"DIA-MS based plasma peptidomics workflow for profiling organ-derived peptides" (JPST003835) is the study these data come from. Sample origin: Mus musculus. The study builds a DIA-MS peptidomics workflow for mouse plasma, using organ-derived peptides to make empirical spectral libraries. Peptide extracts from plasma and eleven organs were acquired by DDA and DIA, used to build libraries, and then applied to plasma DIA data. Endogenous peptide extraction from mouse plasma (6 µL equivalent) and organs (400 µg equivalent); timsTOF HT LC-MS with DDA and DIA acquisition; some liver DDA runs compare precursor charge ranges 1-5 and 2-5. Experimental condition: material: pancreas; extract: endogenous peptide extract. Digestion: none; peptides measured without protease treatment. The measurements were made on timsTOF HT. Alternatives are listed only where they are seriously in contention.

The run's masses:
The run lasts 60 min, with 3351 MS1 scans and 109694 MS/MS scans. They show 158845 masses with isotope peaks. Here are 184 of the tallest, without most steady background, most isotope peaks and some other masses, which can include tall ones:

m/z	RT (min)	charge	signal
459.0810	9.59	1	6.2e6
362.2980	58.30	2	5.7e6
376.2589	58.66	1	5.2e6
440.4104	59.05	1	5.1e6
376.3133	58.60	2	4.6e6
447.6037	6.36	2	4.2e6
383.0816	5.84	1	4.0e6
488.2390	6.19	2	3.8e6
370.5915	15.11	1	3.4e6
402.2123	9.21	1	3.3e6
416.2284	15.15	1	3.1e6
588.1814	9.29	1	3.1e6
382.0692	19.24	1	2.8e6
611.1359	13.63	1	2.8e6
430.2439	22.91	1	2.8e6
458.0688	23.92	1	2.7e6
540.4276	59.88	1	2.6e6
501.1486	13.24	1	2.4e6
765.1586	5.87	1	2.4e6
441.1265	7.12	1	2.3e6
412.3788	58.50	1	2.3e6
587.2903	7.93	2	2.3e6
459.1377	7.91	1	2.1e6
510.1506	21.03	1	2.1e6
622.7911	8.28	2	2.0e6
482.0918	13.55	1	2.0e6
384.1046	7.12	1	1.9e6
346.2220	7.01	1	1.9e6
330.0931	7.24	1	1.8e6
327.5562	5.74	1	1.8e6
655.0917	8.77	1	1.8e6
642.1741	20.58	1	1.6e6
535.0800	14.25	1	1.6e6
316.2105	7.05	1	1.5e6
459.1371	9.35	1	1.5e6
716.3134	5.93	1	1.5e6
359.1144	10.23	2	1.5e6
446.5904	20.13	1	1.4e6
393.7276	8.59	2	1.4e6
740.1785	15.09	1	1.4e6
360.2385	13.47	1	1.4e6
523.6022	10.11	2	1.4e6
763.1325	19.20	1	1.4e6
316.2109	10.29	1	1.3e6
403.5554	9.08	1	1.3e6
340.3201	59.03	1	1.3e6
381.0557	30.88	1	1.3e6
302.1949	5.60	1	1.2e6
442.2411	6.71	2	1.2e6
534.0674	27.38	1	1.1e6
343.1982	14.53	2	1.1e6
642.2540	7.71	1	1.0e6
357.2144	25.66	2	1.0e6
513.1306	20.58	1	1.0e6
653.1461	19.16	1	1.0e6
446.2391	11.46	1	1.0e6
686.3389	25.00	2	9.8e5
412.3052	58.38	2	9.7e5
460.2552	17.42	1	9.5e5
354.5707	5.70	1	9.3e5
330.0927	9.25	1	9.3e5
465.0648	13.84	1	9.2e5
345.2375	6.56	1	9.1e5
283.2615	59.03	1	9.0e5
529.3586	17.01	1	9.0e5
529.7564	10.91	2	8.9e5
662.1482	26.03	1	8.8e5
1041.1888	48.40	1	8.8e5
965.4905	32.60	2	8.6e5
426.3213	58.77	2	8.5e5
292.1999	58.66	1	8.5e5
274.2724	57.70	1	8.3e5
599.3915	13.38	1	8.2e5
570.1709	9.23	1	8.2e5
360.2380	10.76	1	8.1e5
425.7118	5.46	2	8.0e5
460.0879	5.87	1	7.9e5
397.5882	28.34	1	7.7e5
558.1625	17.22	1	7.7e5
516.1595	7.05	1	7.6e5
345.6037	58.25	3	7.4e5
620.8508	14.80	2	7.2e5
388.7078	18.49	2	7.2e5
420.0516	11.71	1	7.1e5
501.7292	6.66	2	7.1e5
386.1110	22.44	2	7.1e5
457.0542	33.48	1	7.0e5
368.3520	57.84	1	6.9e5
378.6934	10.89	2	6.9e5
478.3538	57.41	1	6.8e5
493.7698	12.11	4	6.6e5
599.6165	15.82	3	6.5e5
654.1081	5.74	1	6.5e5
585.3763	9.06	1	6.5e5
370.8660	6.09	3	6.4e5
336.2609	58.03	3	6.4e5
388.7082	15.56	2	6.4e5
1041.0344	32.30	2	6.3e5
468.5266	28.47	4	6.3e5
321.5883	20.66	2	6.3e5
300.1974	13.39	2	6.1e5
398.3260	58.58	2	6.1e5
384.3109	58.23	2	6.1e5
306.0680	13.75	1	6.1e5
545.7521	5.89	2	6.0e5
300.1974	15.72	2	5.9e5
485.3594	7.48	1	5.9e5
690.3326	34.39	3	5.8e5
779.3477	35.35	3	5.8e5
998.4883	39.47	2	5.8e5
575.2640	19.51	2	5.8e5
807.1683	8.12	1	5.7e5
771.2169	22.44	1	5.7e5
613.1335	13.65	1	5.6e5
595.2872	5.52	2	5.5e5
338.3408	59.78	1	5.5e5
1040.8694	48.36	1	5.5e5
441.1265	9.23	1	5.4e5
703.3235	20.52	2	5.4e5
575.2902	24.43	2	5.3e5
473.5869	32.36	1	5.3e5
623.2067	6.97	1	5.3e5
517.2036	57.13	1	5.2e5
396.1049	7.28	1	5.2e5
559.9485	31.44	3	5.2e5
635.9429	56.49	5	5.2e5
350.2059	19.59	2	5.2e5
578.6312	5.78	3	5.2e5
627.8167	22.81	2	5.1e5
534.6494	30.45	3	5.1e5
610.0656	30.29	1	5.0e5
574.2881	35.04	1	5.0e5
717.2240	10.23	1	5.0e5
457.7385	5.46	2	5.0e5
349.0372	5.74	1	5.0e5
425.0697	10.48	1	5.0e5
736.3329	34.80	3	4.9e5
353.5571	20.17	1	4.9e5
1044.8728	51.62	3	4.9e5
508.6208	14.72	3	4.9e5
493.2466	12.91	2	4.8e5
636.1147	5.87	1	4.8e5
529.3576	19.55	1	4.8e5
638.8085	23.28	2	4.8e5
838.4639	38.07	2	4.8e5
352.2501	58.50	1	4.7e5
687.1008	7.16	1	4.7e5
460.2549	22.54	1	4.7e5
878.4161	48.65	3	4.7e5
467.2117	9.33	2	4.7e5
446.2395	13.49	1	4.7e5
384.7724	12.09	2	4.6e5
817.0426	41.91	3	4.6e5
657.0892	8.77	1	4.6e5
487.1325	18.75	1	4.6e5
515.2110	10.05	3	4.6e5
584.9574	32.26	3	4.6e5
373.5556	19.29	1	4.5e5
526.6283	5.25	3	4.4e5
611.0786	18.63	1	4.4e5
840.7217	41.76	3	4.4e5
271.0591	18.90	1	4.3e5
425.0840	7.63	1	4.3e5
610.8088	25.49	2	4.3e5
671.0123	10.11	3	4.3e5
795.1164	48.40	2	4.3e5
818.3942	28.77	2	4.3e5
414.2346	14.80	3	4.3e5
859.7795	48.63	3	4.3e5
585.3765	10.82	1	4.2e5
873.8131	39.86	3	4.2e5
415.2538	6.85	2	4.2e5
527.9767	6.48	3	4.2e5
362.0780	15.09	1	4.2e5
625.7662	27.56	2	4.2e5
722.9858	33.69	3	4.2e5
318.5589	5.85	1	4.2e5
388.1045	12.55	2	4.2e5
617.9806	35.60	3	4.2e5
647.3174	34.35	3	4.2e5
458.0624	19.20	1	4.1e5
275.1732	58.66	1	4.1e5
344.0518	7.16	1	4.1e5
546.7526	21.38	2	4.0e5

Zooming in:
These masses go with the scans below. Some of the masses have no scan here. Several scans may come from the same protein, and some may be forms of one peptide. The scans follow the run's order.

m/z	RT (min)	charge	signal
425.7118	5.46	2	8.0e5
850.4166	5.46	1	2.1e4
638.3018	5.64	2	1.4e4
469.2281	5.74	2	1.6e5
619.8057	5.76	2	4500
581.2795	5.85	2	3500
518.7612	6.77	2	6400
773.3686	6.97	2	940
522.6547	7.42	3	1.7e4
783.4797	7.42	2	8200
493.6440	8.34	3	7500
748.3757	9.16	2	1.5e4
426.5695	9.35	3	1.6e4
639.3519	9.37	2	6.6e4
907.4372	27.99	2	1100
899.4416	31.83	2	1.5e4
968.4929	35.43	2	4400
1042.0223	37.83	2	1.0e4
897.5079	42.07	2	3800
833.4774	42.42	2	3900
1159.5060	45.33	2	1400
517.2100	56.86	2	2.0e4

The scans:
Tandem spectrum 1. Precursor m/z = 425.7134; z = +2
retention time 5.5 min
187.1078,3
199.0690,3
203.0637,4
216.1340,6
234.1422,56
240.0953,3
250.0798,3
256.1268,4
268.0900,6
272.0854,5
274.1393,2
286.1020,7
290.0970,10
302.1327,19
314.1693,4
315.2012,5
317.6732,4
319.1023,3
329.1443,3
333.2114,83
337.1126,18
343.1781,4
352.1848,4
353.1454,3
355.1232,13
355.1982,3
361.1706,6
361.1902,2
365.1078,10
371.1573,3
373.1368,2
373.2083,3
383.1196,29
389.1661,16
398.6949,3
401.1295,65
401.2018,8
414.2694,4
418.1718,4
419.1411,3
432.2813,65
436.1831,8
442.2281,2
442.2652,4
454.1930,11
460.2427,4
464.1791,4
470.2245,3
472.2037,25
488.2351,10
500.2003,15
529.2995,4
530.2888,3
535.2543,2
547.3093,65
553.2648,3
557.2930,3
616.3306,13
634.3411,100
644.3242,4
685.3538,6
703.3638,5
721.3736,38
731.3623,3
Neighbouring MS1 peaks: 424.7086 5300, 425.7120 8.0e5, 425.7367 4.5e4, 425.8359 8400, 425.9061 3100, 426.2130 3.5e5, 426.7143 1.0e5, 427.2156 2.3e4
First choice: ESSDVVSK
Match confidence: 99%
Identified fragments: 187.1078 int(VS) | 199.0690 b2-H2O | 216.1340 y2-H2O | 234.1422 y2 | 272.0854 int(SSD-H2O) | 286.1020 b3-H2O | 290.0970 int(SSD) | 302.1327 int(SDV) | 314.1693 int(DVV) | 315.2012 y3-H2O | 317.6732 y6++ | 333.2114 y3 | 352.1848 y7-H2O++ | 361.1902 y7++ | 389.1661 int(SSDV) | 401.1295 b4-H2O | 401.2018 int(SDVV) | 414.2694 y4-H2O | 419.1411 b4 | 432.2813 y4 | 500.2003 b5-H2O | 529.2995 y5-H2O | 547.3093 y5 | 616.3306 y6-H2O | 634.3411 y6 | 703.3638 y7-H2O | 721.3736 y7

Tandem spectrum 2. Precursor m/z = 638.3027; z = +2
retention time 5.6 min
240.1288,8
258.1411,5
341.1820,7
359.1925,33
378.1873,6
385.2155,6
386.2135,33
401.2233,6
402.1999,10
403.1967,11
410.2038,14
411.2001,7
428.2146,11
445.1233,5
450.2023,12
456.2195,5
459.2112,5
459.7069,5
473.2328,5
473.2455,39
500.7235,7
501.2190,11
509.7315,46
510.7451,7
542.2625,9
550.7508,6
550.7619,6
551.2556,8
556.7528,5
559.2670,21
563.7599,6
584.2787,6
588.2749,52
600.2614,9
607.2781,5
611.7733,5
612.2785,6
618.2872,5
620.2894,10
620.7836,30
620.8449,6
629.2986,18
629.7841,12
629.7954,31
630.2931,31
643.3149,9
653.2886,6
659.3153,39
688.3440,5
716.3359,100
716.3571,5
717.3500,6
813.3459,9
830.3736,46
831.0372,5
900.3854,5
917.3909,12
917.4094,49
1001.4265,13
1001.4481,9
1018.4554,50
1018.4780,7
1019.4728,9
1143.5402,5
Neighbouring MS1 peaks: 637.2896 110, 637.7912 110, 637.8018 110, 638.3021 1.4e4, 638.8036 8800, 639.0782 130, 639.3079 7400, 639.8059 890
First choice: GTVTSNGADSPRN
Match confidence: 99%
Identified fragments: 258.1411 b3 | 341.1820 b4-H2O | 359.1925 b4 | 386.2135 y3 | 402.1999 int(VTSN) | 428.2146 b5-H2O | 450.2023 y9-H2O++ | 456.2195 y4-NH3 | 459.2112 y9++ | 473.2455 y4 | 500.7235 y10-H2O++ | 501.2190 y10-NH3++ | 509.7315 y10++ | 542.2625 b6-H2O | 550.7508 y11-NH3++ | 551.2556 y11-NH3++ isotope | 559.2670 y11++ | 563.7599 b12-NH3++ | 588.2749 y5 | 600.2614 b7-NH3 | 629.2986 prec-H2O++ | 629.7841 prec-NH3++ | 659.3153 y6 | 716.3359 y7 | 813.3459 y8-NH3 | 830.3736 y8 | 900.3854 y9-NH3 | 917.4094 y9 | 1001.4265 y10-NH3 | 1018.4554 y10 | 1143.5402 b12

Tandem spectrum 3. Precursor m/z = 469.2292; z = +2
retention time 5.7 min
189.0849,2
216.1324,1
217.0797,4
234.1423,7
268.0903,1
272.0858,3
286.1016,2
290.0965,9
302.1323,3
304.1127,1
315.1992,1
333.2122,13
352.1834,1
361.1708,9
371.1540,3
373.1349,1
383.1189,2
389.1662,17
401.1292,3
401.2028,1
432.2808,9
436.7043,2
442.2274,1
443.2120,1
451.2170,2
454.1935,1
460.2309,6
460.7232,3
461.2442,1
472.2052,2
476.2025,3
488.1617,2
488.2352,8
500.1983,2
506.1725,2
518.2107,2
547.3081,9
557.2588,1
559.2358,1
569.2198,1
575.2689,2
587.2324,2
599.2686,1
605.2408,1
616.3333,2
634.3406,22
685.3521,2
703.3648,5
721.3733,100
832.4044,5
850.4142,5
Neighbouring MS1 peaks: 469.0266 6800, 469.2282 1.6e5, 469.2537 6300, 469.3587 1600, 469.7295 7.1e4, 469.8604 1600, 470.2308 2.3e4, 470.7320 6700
Against scan 1, the neutral mass is about 87.03 Da heavier. Recurring here: that scan's y2, y3, y4, y5, y6 and y7. Moved by the same mass: scan 1's b4 to 506.1725 (b5 here).
First choice: SESSDVVSK
Match confidence: 99%
Identified fragments: 189.0849 a2 | 216.1324 y2-H2O | 217.0797 b2 | 234.1423 y2 | 272.0858 int(SSD-H2O) | 286.1016 b3-H2O | 290.0965 int(SSD) | 302.1323 int(SDV) | 304.1127 b3 | 315.1992 y3-H2O | 333.2122 y3 | 352.1834 y7-H2O++ | 373.1349 b4-H2O | 389.1662 int(SSDV) | 401.2028 int(SDVV) | 432.2808 y4 | 488.1617 b5-H2O | 506.1725 b5 | 547.3081 y5 | 587.2324 b6-H2O | 605.2408 b6 | 616.3333 y6-H2O | 634.3406 y6 | 703.3648 y7-H2O | 721.3733 y7 | 832.4044 y8-H2O | 850.4142 y8

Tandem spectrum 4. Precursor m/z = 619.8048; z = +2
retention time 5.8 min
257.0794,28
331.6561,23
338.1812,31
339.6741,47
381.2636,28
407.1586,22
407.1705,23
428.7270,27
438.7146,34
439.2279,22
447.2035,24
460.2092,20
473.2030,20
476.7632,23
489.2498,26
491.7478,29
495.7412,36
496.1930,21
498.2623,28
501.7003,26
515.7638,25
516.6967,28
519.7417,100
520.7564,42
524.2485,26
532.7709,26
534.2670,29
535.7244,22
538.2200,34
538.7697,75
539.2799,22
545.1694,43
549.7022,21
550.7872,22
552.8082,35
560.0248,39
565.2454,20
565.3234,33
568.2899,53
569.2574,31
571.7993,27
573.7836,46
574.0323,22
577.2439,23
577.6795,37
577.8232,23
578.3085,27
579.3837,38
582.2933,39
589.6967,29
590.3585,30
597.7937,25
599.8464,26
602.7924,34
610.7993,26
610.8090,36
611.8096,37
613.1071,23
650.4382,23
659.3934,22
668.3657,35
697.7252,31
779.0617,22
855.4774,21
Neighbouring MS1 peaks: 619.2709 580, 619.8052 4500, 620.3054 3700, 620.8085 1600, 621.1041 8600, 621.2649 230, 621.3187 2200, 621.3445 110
First choice: SIHTKTTSGYSG
Match confidence: 99%
Identified fragments: 338.1812 b3 | 428.7270 b8++ | 439.2279 b4 | 519.7417 y10++ | 538.7697 b10++ | 610.7993 prec-H2O++ | 668.3657 b6

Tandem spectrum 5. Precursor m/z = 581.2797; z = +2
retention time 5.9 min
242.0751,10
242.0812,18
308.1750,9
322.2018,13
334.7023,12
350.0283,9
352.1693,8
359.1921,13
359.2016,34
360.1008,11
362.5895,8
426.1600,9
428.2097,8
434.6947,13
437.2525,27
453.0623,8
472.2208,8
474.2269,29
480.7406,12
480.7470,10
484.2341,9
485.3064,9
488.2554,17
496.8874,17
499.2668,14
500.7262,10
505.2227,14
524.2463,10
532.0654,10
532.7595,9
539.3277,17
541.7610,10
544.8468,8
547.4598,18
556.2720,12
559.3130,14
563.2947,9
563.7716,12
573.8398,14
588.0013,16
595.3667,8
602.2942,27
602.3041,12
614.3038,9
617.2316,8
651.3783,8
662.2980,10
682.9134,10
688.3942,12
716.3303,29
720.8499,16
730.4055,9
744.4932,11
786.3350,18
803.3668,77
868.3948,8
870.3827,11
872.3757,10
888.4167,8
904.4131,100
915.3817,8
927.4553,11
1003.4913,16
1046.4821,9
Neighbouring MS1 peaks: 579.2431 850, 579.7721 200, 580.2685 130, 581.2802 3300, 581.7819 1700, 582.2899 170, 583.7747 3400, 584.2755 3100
Against scan 2, the neutral mass is about 114.05 Da lighter. Recurring here: that scan's b4. Shifted by that mass: scan 2's y4 to 359.2016 (y3 here), y5 to 474.2269 (y4 here), y7 to 602.2942 (y6 here), y8 to 716.3303 (y7 here), y10 to 904.4131 (y9 here).
First choice: GTVTSNGADSPR
Match confidence: 99%
Identified fragments: 359.1921 b4 | 359.2016 y3 | 428.2097 b5-H2O | 474.2269 y4 | 602.2942 y6 | 716.3303 y7 | 786.3350 b9-NH3 | 803.3668 b9 | 872.3757 b10-H2O | 904.4131 y9 | 1003.4913 y10

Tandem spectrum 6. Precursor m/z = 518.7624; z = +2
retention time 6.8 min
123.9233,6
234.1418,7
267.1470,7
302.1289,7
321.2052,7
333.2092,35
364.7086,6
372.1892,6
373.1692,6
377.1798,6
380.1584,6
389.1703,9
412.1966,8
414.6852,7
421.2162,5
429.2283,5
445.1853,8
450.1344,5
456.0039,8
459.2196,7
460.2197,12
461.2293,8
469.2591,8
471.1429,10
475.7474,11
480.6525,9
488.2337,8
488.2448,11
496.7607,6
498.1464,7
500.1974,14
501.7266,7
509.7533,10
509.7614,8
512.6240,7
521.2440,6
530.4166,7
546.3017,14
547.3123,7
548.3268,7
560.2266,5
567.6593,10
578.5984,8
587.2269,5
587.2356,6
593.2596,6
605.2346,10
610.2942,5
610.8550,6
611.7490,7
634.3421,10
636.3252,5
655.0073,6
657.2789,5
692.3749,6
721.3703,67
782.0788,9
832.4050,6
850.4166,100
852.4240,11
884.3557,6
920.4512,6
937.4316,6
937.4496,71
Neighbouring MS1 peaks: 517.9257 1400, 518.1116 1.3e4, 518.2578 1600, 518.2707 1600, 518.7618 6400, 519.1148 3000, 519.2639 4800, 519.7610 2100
Against scan 3, the neutral mass is about 99.07 Da heavier. Shared peaks include that scan's y2, y3, y5, y6, y7 and y8. Shifted by that mass: scan 3's b5 to 605.2346 (b6 here).
First choice: VSESSDVVSK
Match confidence: 99%
Identified fragments: 234.1418 y2 | 333.2092 y3 | 460.2197 y9-H2O++ | 509.7533 prec-H2O++ | 547.3123 y5 | 587.2269 b6-H2O | 605.2346 b6 | 634.3421 y6 | 721.3703 y7 | 832.4050 y8-H2O | 850.4166 y8 | 937.4496 y9

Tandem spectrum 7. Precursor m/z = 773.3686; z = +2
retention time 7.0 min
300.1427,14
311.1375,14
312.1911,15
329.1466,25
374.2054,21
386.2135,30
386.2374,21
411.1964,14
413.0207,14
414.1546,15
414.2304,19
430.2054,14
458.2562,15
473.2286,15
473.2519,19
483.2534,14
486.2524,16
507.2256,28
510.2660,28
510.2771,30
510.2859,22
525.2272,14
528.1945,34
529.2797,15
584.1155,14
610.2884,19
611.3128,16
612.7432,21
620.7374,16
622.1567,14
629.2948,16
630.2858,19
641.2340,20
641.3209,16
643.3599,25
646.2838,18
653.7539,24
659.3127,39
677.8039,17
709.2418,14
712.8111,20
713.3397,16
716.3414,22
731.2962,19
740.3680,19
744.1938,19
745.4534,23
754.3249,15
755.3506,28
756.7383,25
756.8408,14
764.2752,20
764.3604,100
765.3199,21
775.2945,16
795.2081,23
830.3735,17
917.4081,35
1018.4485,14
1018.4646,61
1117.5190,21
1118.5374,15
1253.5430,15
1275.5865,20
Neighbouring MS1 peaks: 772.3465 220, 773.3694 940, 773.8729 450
Compared with scan 2, the neutral mass is about 270.13 Da heavier. The peaks in common include scan 2's y3, y4, y6, y7, y8, y9 and y10.
First choice: GVNGTVTSNGADSPRN
Match confidence: 99%
Identified fragments: 311.1375 b4-NH3 | 386.2135 y3 | 411.1964 b5-H2O | 473.2519 y4 | 510.2660 b6-H2O | 611.3128 b7-H2O | 629.2948 y13-H2O++ | 659.3127 y6 | 716.3414 y7 | 764.3604 prec-H2O++ | 830.3735 y8 | 917.4081 y9 | 1018.4485 y10 | 1117.5190 y11 | 1275.5865 y13

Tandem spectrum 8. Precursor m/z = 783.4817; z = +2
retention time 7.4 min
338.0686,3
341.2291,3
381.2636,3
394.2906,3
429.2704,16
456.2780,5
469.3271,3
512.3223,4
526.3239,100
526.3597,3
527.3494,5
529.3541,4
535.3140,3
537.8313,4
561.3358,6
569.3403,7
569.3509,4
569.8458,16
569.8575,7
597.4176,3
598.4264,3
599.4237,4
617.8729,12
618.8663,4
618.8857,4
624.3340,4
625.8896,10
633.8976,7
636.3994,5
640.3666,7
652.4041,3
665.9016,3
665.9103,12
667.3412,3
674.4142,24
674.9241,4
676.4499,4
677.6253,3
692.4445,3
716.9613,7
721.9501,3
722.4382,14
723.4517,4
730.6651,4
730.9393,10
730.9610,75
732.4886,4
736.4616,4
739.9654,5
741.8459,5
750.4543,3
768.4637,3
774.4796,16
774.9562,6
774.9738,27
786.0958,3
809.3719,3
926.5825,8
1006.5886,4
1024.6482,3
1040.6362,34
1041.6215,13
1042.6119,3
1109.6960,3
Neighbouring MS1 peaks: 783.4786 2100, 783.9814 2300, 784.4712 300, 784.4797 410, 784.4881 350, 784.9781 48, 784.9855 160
First choice: AIRKKSNKNPPLLS
Match confidence: 99%
Identified fragments: 341.2291 b3 | 429.2704 y4 | 469.3271 b4 | 526.3239 y5 | 569.3509 b10++ | 597.4176 b5 | 617.8729 b11++ | 640.3666 y6 | 665.9016 b12-NH3++ | 674.4142 b12++ | 721.9501 b13-H2O++ | 722.4382 b13-NH3++ | 730.9610 b13++ | 750.4543 y7-H2O | 768.4637 y7 | 774.4796 prec-H2O++ | 774.9562 prec-NH3++ | 926.5825 b8 | 1040.6362 b9

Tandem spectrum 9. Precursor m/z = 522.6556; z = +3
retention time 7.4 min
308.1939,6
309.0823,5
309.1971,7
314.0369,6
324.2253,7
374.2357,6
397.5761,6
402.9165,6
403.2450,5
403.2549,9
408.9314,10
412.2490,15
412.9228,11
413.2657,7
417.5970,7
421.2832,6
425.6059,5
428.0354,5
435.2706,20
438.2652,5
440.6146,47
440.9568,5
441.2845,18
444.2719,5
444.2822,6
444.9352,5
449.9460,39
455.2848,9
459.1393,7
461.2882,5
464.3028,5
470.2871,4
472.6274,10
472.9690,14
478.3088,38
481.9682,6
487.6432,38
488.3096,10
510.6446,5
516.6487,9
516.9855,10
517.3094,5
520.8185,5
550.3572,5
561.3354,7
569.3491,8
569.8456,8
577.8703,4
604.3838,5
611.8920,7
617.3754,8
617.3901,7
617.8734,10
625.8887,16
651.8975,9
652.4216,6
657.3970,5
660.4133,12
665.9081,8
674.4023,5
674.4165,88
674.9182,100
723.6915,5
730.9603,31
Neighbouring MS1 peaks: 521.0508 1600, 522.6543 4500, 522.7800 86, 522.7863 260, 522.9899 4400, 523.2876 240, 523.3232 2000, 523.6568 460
Same neutral mass as scan 8, in a different charge state and at about the same time. Recurring here: that scan's b10++, b11++, b12++ and b13++.
First choice: AIRKKSNKNPPLLS
Match confidence: 90%
Identified fragments: 421.2832 int(PPLL) | 455.2848 b8-NH3++ | 516.6487 prec-H2O+++ | 516.9855 prec-NH3+++ | 520.8185 b9++ | 569.3491 b10++ | 569.8456 b10++ isotope | 617.8734 b11++ | 665.9081 b12-NH3++ | 674.4165 b12++ | 674.9182 b12++ isotope | 730.9603 b13++

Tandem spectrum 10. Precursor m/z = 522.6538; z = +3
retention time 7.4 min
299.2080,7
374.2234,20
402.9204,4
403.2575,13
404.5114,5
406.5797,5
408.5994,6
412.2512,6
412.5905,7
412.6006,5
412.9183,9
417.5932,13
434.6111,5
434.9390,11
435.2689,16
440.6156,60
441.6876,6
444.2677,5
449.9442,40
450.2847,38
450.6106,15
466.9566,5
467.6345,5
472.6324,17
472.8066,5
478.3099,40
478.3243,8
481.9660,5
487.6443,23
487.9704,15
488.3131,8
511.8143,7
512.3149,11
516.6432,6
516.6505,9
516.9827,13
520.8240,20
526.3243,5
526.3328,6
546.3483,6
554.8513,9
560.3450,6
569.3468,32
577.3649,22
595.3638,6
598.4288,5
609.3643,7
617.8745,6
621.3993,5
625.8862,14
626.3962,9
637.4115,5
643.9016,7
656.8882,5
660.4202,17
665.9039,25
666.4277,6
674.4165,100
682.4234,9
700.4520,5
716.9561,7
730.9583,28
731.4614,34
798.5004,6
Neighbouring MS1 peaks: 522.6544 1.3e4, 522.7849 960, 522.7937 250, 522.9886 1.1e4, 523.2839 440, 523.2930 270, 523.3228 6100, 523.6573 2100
Same precursor as scan 9 and at about the same time. The peaks in common include that scan's b9++, b10++, b11++, b12++ and b13++.
First choice: AIRKKSNKNPPLLS
Match confidence: 99%
Identified fragments: 511.8143 b9-H2O++ | 516.6505 prec-H2O+++ | 516.9827 prec-NH3+++ | 520.8240 b9++ | 526.3243 y5 | 560.3450 b10-H2O++ | 569.3468 b10++ | 609.3643 b11-NH3++ | 617.8745 b11++ | 665.9039 b12-NH3++ | 674.4165 b12++ | 730.9583 b13++ | 731.4614 b13++ isotope | 798.5004 b7

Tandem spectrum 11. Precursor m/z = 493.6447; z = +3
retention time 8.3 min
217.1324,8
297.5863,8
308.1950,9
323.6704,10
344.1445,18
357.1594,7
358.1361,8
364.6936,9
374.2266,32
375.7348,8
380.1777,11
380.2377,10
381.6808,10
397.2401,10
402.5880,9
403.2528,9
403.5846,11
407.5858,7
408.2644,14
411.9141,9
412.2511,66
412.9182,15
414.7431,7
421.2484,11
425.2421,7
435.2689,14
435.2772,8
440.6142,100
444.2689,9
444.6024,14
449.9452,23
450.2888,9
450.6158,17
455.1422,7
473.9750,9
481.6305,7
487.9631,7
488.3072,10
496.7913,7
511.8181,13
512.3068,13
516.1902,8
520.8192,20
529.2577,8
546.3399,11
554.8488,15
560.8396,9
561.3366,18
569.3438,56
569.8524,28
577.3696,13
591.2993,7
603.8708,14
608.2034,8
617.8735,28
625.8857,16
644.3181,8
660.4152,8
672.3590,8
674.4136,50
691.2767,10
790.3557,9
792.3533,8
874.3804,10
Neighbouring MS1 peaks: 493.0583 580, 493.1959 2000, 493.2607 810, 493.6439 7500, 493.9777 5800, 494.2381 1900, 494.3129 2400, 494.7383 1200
Against scan 10, the neutral mass is about 87.03 Da lighter. Shared peaks include that scan's b9++, b10++, b11++ and b12++.
First choice: AIRKKSNKNPPLL
Match confidence: 90%
Identified fragments: 308.1950 int(PPL) | 380.2377 y10+++ | 487.9631 prec-NH3+++ | 496.7913 y9-H2O++ | 511.8181 b9-H2O++ | 512.3068 b9-NH3++ | 520.8192 b9++ | 560.8396 b10-NH3++ | 561.3366 y10-NH3++ | 569.3438 b10++ | 569.8524 y10++ | 617.8735 b11++ | 674.4136 b12++

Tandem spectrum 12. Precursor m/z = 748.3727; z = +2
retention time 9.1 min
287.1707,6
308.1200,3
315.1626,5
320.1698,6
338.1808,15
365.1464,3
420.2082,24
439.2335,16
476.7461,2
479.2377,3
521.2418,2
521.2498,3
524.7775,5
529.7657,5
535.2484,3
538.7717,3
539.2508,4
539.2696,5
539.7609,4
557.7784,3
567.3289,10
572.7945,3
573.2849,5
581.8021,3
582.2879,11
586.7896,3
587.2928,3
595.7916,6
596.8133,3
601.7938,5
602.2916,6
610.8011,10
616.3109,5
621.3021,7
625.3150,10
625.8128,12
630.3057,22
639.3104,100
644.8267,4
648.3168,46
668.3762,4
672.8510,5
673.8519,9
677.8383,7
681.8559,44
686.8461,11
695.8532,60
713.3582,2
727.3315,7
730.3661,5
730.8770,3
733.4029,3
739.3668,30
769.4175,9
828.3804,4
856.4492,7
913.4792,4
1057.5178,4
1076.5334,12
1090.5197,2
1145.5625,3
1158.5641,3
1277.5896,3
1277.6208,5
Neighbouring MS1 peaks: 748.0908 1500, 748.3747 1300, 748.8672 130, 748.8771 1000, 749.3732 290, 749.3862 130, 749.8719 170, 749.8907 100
Relative to scan 4, the neutral mass is about 257.14 Da heavier. Recurring here: scan 4's b3, b4, b6 and b10++. Moved by the same mass, divided by the ion's charge: that scan's y10++ to 648.3168 (y13++ here).
First choice: SIHTKTTSGYSGGLS
Match confidence: 99%
Identified fragments: 315.1626 y4-H2O | 320.1698 b3-H2O | 338.1808 b3 | 365.1464 int(GYSG) | 420.2082 y5 | 439.2335 b4 | 529.7657 b10-H2O++ | 538.7717 b10++ | 567.3289 b5 | 573.2849 b11-H2O++ | 582.2879 b11++ | 601.7938 b12-H2O++ | 602.2916 b12-NH3++ | 610.8011 b12++ | 630.3057 b13-H2O++ | 639.3104 b13++ | 648.3168 y13++ | 668.3762 b6 | 686.8461 b14-H2O++ | 695.8532 b14++ | 727.3315 y8 | 739.3668 prec-H2O++ | 769.4175 b7 | 828.3804 y9 | 856.4492 b8 | 913.4792 b9 | 1057.5178 y11 | 1076.5334 b10 | 1145.5625 b11-H2O | 1158.5641 y12 | 1277.6208 b13

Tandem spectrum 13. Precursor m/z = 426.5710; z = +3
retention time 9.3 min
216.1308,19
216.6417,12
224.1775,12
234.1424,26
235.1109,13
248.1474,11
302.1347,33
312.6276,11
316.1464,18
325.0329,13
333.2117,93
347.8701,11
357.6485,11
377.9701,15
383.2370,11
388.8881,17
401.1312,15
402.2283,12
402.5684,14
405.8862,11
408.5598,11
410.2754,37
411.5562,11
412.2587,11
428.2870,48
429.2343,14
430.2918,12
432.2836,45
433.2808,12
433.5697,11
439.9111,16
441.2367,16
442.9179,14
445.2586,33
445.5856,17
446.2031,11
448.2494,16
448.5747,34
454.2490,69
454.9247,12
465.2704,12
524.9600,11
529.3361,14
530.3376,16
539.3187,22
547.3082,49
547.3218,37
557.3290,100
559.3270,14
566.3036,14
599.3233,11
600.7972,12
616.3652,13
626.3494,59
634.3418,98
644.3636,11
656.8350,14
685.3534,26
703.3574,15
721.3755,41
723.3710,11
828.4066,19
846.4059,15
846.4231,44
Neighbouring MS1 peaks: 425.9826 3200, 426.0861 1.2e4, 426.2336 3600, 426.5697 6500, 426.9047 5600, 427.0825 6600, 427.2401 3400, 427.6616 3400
Compared with scan 6, the neutral mass is about 241.18 Da heavier. Recurring here: scan 6's y2, y3, y5, y6 and y7. Shifted by that mass: scan 6's b6 to 846.4231 (b8 here).
First choice: KLVSESSDVVSK
Match confidence: 99%
Identified fragments: 216.1308 y2-H2O | 216.6417 y4++ | 224.1775 b2-H2O | 234.1424 y2 | 302.1347 int(SDV) | 333.2117 y3 | 410.2754 b4-H2O | 428.2870 b4 | 429.2343 int(LVSE) | 432.2836 y4 | 529.3361 a5 | 539.3187 b5-H2O | 547.3082 y5 | 557.3290 b5 | 566.3036 b11++ | 616.3652 a6 | 626.3494 b6-H2O | 634.3418 y6 | 644.3636 b6 | 703.3574 y7-H2O | 721.3755 y7 | 828.4066 b8-H2O | 846.4231 b8

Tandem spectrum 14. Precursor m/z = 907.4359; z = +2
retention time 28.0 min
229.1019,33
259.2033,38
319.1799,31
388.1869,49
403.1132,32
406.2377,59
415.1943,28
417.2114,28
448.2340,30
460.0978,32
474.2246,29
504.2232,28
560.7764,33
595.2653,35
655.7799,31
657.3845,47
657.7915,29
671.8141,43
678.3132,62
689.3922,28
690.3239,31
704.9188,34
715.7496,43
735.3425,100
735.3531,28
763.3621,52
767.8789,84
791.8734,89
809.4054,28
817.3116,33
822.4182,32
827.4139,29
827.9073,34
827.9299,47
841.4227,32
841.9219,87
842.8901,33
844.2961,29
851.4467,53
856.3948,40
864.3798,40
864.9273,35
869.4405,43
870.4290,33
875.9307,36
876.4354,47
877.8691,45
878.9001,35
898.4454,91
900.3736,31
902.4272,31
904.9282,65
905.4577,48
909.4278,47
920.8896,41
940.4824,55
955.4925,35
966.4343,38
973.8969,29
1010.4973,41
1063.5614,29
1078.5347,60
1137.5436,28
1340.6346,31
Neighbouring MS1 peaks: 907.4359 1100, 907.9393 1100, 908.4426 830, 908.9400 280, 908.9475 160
First choice: FRGSM(ox)GTGVGLGGFGGAGVGG
Match confidence: 99%
Identified fragments: 417.2114 y6 | 448.2340 b4 | 474.2246 y7 | 595.2653 b5 | 678.3132 y9 | 690.3239 b15-H2O++ | 735.3425 y10 | 763.3621 b17++ | 791.8734 b18++ | 841.4227 b19++ | 898.4454 prec-H2O++ | 905.4577 y12 | 909.4278 b9 | 966.4343 b10 | 1340.6346 b14

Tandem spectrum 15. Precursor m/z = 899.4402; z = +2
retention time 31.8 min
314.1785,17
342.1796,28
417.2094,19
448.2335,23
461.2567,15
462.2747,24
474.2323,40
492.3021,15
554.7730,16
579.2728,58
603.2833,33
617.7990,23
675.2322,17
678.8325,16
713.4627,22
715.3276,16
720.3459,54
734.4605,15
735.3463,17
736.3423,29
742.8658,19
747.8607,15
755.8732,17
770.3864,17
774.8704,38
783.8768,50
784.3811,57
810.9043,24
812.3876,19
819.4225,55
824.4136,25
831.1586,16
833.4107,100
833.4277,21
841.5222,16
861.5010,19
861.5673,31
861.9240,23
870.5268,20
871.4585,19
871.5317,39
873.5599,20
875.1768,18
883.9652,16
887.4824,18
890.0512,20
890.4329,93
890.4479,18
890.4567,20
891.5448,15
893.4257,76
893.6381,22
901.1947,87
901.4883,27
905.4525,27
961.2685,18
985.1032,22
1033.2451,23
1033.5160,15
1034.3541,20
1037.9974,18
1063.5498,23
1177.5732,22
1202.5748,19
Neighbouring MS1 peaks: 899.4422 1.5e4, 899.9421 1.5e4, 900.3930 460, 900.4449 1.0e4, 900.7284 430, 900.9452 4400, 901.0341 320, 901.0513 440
Compared with scan 14, this peptide measures about 15.99 Da lighter. The peaks in common include that scan's b4, y6, y7, y10 and y12. Shifted by that mass, divided by the ion's charge: scan 14's b5 to 579.2728, b9 to 893.4257, b18++ to 783.8768, b19++ to 833.4107.
First choice: FRGSMGTGVGLGGFGGAGVGG
Match confidence: 99%
Identified fragments: 417.2094 y6 | 448.2335 b4 | 474.2323 y7 | 579.2728 b5 | 735.3463 y10 | 774.8704 b18-H2O++ | 783.8768 b18++ | 784.3811 b18++ isotope | 824.4136 b19-H2O++ | 833.4107 b19++ | 861.9240 b20++ | 890.4329 prec-H2O++ | 893.4257 b9 | 905.4525 y12 | 1063.5498 b11 | 1177.5732 b13

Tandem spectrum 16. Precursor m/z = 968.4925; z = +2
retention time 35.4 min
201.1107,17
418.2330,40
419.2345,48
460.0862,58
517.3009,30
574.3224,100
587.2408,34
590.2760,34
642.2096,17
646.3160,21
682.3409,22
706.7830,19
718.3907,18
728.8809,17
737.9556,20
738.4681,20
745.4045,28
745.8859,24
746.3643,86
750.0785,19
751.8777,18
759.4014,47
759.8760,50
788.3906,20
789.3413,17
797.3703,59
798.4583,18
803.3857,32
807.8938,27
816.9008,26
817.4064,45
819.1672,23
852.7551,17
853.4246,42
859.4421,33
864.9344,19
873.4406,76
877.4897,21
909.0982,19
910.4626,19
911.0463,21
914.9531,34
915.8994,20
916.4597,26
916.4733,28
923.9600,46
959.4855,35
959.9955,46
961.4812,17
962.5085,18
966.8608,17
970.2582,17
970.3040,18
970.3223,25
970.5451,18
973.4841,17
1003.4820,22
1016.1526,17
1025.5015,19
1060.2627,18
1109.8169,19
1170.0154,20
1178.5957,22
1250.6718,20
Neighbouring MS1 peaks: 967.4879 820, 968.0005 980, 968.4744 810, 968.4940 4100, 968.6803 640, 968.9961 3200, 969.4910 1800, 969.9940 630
First choice: RGSMGTGVGLGGFGGAGVGGITA
Match confidence: 99%
Identified fragments: 418.2330 y5 | 517.3009 y6 | 574.3224 y7 | 590.2760 b6 | 646.3160 b15++ | 746.3643 b8 | 759.4014 y10 | 759.8760 b18++ | 788.3906 b19++ | 803.3857 b9 | 807.8938 b20-H2O++ | 816.9008 b20++ | 817.4064 b20++ isotope | 864.9344 b21-NH3++ | 873.4406 b21++ | 914.9531 b22-H2O++ | 916.4733 b10 | 923.9600 b22++ | 959.4855 prec-H2O++ | 959.9955 prec-H2O++ isotope | 973.4841 b11

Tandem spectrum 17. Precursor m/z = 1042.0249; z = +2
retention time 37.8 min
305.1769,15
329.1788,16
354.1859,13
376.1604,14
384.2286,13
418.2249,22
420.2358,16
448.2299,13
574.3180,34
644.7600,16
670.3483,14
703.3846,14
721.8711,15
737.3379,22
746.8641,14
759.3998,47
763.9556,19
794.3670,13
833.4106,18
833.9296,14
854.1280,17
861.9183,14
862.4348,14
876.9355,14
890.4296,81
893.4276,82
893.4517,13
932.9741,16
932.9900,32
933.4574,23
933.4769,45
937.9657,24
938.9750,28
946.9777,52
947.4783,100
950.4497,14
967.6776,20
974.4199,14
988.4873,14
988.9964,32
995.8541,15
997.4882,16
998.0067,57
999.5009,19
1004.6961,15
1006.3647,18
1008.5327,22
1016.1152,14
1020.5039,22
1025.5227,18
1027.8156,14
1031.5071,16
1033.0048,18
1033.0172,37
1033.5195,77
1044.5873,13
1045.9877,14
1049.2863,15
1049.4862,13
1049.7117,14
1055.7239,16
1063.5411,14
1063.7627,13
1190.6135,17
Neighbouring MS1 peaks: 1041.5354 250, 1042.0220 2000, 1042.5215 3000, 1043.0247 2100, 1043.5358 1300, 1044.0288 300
Against scan 16, this peptide measures about 147.06 Da heavier. Shared peaks include that scan's y5, y7 and y10. Shifted by that mass, divided by the ion's charge: scan 16's b6 to 737.3379 (b7 here), b8 to 893.4276 (b9 here), b9 to 950.4497 (b10 here), b10 to 1063.5411 (b11 here), b18++ to 833.4106 (b19++ here).
First choice: FRGSMGTGVGLGGFGGAGVGGITA
Match confidence: 99%
Identified fragments: 329.1788 int(GGIT) | 418.2249 y5 | 420.2358 a4 | 448.2299 b4 | 574.3180 y7 | 737.3379 b7 | 759.3998 y10 | 794.3670 b8 | 833.4106 b19++ | 861.9183 b20++ | 890.4296 b21++ | 893.4276 b9 | 937.9657 b22-H2O++ | 946.9777 b22++ | 947.4783 b22++ isotope | 950.4497 b10 | 988.4873 b23-H2O++ | 988.9964 b23-NH3++ | 997.4882 b23++ | 1020.5039 y13 | 1033.0172 prec-H2O++ | 1033.5195 prec-NH3++ | 1063.5411 b11 | 1190.6135 y15

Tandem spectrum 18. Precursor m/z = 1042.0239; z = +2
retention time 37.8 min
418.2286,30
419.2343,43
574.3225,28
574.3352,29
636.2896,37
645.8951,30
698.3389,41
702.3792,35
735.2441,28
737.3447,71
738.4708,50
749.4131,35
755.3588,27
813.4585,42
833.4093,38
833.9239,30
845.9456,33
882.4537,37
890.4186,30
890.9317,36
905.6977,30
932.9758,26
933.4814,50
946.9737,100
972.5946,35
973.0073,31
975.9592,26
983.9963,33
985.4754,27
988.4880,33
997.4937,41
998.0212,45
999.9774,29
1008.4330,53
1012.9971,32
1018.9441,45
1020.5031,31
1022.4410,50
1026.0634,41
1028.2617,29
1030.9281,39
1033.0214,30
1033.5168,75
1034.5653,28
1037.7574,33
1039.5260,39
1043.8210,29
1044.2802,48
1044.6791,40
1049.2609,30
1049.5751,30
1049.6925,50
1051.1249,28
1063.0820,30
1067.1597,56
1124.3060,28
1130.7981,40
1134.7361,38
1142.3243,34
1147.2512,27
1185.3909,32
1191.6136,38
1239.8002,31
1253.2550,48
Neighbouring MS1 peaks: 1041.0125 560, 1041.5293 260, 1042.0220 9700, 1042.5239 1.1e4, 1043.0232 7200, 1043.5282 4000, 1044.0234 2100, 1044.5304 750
Same precursor as scan 17 and at about the same time. The peaks in common include scan 17's b7, b19++, b21++, b22++, b23++, y5, y7 and y13.
First choice: FRGSMGTGVGLGGFGGAGVGGITA
Match confidence: 90%
Identified fragments: 418.2286 y5 | 574.3225 y7 | 636.2896 b6 | 702.3792 y9 | 737.3447 b7 | 755.3588 b17++ | 833.4093 b19++ | 890.4186 b21++ | 946.9737 b22++ | 988.4880 b23-H2O++ | 997.4937 b23++ | 1020.5031 y13 | 1033.0214 prec-H2O++ | 1033.5168 prec-NH3++

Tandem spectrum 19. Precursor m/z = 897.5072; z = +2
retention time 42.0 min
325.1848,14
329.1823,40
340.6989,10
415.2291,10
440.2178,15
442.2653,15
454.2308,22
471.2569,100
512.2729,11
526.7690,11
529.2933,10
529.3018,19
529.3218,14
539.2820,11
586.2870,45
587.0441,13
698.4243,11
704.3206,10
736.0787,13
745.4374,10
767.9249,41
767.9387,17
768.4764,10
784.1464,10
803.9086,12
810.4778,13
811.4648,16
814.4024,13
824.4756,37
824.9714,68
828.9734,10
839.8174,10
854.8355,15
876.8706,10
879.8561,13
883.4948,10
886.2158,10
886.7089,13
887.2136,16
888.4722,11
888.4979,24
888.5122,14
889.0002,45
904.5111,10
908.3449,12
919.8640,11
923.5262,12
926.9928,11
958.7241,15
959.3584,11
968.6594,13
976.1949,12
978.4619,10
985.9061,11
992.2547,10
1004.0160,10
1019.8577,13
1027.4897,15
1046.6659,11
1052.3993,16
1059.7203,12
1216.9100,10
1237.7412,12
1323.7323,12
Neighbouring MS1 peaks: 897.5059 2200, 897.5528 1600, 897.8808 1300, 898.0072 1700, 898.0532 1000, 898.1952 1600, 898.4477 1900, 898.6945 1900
First choice: QSLLSPLKLEVDPNIQ
Match confidence: 99%
Identified fragments: 325.1848 int(PNI) | 329.1823 b3 | 440.2178 int(DPNI) | 442.2653 b4 | 454.2308 y4-NH3 | 471.2569 y4 | 512.2729 b5-NH3 | 529.3018 b5 | 586.2870 y5 | 767.9249 b14++ | 814.4024 y7 | 824.4756 b15++ | 824.9714 y15-NH3++ | 888.4979 prec-H2O++ | 889.0002 prec-NH3++ | 1323.7323 b12

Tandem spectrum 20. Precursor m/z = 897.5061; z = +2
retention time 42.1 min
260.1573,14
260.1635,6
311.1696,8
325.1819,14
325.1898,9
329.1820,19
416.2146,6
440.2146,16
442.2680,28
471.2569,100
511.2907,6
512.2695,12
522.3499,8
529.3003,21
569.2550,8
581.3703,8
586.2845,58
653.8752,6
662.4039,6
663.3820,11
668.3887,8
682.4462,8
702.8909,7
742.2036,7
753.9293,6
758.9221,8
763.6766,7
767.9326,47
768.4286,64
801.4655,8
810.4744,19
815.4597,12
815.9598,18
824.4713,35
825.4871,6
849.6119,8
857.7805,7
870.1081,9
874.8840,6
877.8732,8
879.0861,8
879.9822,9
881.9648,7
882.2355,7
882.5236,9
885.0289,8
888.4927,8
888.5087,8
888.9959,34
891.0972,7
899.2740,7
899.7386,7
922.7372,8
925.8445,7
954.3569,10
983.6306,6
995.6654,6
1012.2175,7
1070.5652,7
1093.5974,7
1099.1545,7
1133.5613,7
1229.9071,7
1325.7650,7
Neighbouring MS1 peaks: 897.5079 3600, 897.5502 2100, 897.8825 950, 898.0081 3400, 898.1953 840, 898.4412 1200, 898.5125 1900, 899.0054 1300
The same precursor as scan 19 and at about the same time. Shared peaks include that scan's b3, b4, b5, b14++, b15++, y4 and y5.
First choice: QSLLSPLKLEVDPNIQ
Match confidence: 90%
Identified fragments: 260.1635 y2 | 311.1696 b3-H2O | 325.1898 int(PNI) | 329.1820 b3 | 440.2146 int(DPNI) | 442.2680 b4 | 471.2569 y4 | 511.2907 b5-H2O | 512.2695 b5-NH3 | 529.3003 b5 | 569.2550 y5-NH3 | 581.3703 int(PLKLE) | 586.2845 y5 | 653.8752 b12-NH3++ | 758.9221 b14-H2O++ | 767.9326 b14++ | 768.4286 b14++ isotope | 815.4597 b15-H2O++ | 815.9598 b15-NH3++ | 824.4713 b15++ | 888.4927 prec-H2O++ | 888.9959 prec-NH3++

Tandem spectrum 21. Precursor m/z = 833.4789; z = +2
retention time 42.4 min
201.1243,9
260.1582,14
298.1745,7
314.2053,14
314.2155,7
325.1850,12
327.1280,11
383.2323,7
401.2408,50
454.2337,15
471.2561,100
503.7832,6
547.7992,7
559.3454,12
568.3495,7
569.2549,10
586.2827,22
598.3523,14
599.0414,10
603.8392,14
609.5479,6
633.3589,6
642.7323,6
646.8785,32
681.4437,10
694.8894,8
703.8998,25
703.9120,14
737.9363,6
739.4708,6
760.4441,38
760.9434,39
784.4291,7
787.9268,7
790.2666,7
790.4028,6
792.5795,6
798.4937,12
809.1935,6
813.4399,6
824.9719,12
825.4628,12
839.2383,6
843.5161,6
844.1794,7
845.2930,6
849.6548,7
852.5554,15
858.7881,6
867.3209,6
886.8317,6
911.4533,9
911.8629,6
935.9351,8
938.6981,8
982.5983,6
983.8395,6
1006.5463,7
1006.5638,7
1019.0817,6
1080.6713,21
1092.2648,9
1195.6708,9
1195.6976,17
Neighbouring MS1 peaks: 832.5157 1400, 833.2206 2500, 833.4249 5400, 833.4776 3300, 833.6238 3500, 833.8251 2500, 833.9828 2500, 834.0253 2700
Relative to scan 20, the neutral mass is about 128.05 Da lighter. The peaks in common include scan 20's y2, y4 and y5. Moved by the same mass, divided by the ion's charge: scan 20's b3 to 201.1243 (b2 here), b4 to 314.2053 (b3 here), b5 to 401.2408 (b4 here), b14++ to 703.8998 (b13++ here), b15++ to 760.4441 (b14++ here).
First choice: SLLSPLKLEVDPNIQ
Match confidence: 99%
Identified fragments: 201.1243 b2 | 260.1582 y2 | 298.1745 int(LSP) | 314.2053 b3 | 325.1850 int(PNI) | 327.1280 int(DPN) | 383.2323 b4-H2O | 401.2408 b4 | 454.2337 y4-NH3 | 471.2561 y4 | 569.2549 y5-NH3 | 586.2827 y5 | 598.3523 b11++ | 633.3589 y11++ | 646.8785 b12++ | 694.8894 b13-H2O++ | 703.8998 b13++ | 739.4708 b7 | 760.4441 b14++ | 760.9434 b14++ isotope | 824.9719 prec-NH3++ | 852.5554 b8 | 1080.6713 b10 | 1195.6976 b11

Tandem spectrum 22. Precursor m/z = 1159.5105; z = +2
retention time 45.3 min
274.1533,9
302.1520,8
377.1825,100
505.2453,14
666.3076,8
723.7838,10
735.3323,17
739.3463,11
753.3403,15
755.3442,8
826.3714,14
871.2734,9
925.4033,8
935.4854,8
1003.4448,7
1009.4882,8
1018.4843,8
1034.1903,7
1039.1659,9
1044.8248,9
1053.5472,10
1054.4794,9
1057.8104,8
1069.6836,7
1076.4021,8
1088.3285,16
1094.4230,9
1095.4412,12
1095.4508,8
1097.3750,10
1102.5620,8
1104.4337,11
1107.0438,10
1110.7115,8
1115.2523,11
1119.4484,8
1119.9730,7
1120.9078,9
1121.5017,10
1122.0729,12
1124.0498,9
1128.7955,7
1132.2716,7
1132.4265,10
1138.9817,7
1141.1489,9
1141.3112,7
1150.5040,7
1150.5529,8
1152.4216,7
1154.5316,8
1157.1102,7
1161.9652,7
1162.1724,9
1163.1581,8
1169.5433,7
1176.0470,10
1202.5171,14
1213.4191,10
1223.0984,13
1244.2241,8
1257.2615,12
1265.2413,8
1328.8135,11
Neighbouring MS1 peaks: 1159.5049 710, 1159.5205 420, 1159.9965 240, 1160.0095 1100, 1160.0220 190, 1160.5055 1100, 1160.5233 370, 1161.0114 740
First choice: SSYGGLTSPGFSYGMSSFQPGFG
Match confidence: 90%
Identified fragments: 302.1520 int(PGF) | 377.1825 y4 | 505.2453 y5 | 666.3076 b7 | 735.3323 b8-H2O | 739.3463 y7 | 753.3403 b8 | 826.3714 y8 | 1054.4794 b11 | 1150.5040 prec-H2O++

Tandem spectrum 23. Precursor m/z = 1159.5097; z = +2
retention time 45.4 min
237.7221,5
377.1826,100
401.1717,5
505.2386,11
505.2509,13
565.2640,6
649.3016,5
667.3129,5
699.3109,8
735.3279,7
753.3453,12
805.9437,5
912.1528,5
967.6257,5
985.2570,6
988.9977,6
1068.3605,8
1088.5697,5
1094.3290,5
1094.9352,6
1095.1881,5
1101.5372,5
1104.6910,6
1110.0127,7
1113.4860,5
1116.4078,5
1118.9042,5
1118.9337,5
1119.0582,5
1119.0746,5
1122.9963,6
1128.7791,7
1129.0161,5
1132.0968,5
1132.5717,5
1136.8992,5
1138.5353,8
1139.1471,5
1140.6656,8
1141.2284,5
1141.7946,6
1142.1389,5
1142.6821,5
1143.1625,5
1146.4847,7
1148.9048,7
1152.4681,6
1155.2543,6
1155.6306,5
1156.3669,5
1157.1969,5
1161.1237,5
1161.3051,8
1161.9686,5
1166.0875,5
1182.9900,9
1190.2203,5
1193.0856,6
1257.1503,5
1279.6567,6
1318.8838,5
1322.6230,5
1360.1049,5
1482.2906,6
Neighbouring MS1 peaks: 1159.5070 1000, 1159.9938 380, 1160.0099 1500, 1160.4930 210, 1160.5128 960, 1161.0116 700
Same precursor as scan 22 and at about the same time. Shared peaks include that scan's b8, y4 and y5.
First choice: SSYGGLTSPGFSYGMSSFQPGFG
Match confidence: 60%
Identified fragments: 377.1826 y4 | 505.2386 y5 | 565.2640 b6 | 735.3279 b8-H2O | 753.3453 b8

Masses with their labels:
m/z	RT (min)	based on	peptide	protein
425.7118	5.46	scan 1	ESSDVVSK	Krt8 (or a close relative)
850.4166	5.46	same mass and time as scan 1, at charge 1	ESSDVVSK	Krt8 (or a close relative)
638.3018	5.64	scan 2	GTVTSNGADSPRN	Tram1
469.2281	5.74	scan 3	SESSDVVSK	Krt8 (or a close relative)
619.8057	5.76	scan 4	SIHTKTTSGYSG	Krt8 (or a close relative)
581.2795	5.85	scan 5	GTVTSNGADSPR	Tram1
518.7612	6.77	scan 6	VSESSDVVSK	Krt8 (or a close relative)
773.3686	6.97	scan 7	GVNGTVTSNGADSPRN	Tram1
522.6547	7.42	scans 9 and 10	AIRKKSNKNPPLLS	Tram1
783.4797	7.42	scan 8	AIRKKSNKNPPLLS	Tram1
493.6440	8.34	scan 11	AIRKKSNKNPPLL	Tram1
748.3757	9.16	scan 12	SIHTKTTSGYSGGLS	Krt8 (or a close relative)
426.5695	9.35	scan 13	KLVSESSDVVSK	Krt8 (or a close relative)
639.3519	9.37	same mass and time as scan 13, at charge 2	KLVSESSDVVSK	Krt8 (or a close relative)
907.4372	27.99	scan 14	FRGSM(ox)GTGVGLGGFGGAGVGG	Krt8 (or a close relative)
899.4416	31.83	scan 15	FRGSMGTGVGLGGFGGAGVGG	Krt8 (or a close relative)
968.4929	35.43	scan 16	RGSMGTGVGLGGFGGAGVGGITA	Krt8 (or a close relative)
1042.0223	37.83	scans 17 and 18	FRGSMGTGVGLGGFGGAGVGGITA	Krt8 (or a close relative)
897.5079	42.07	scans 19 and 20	QSLLSPLKLEVDPNIQ	Krt8 (or a close relative)
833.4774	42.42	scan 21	SLLSPLKLEVDPNIQ	Krt8 (or a close relative)
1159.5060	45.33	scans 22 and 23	SSYGGLTSPGFSYGMSSFQPGFG	Krt8 (or a close relative)
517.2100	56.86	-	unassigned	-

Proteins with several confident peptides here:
- Scans 1, 3, 4, 6, 12, 13, 14, 15, 16, 17, 18, 19, 20, 21 and 22: 12 peptides of Keratin, type II cytoskeletal 8 (Krt8, P11679). These scans cover residues 48-71, 76-91, 416-453 and 479-490 of its 490 residues. Scan 23 may belong here too.
- Scans 2, 5, 7, 8, 9, 10 and 11: 5 peptides of Translocating chain-associated membrane protein 1 (Tram1, Q91V04). These scans cover residues 2-15 and 353-368 of its 374 residues.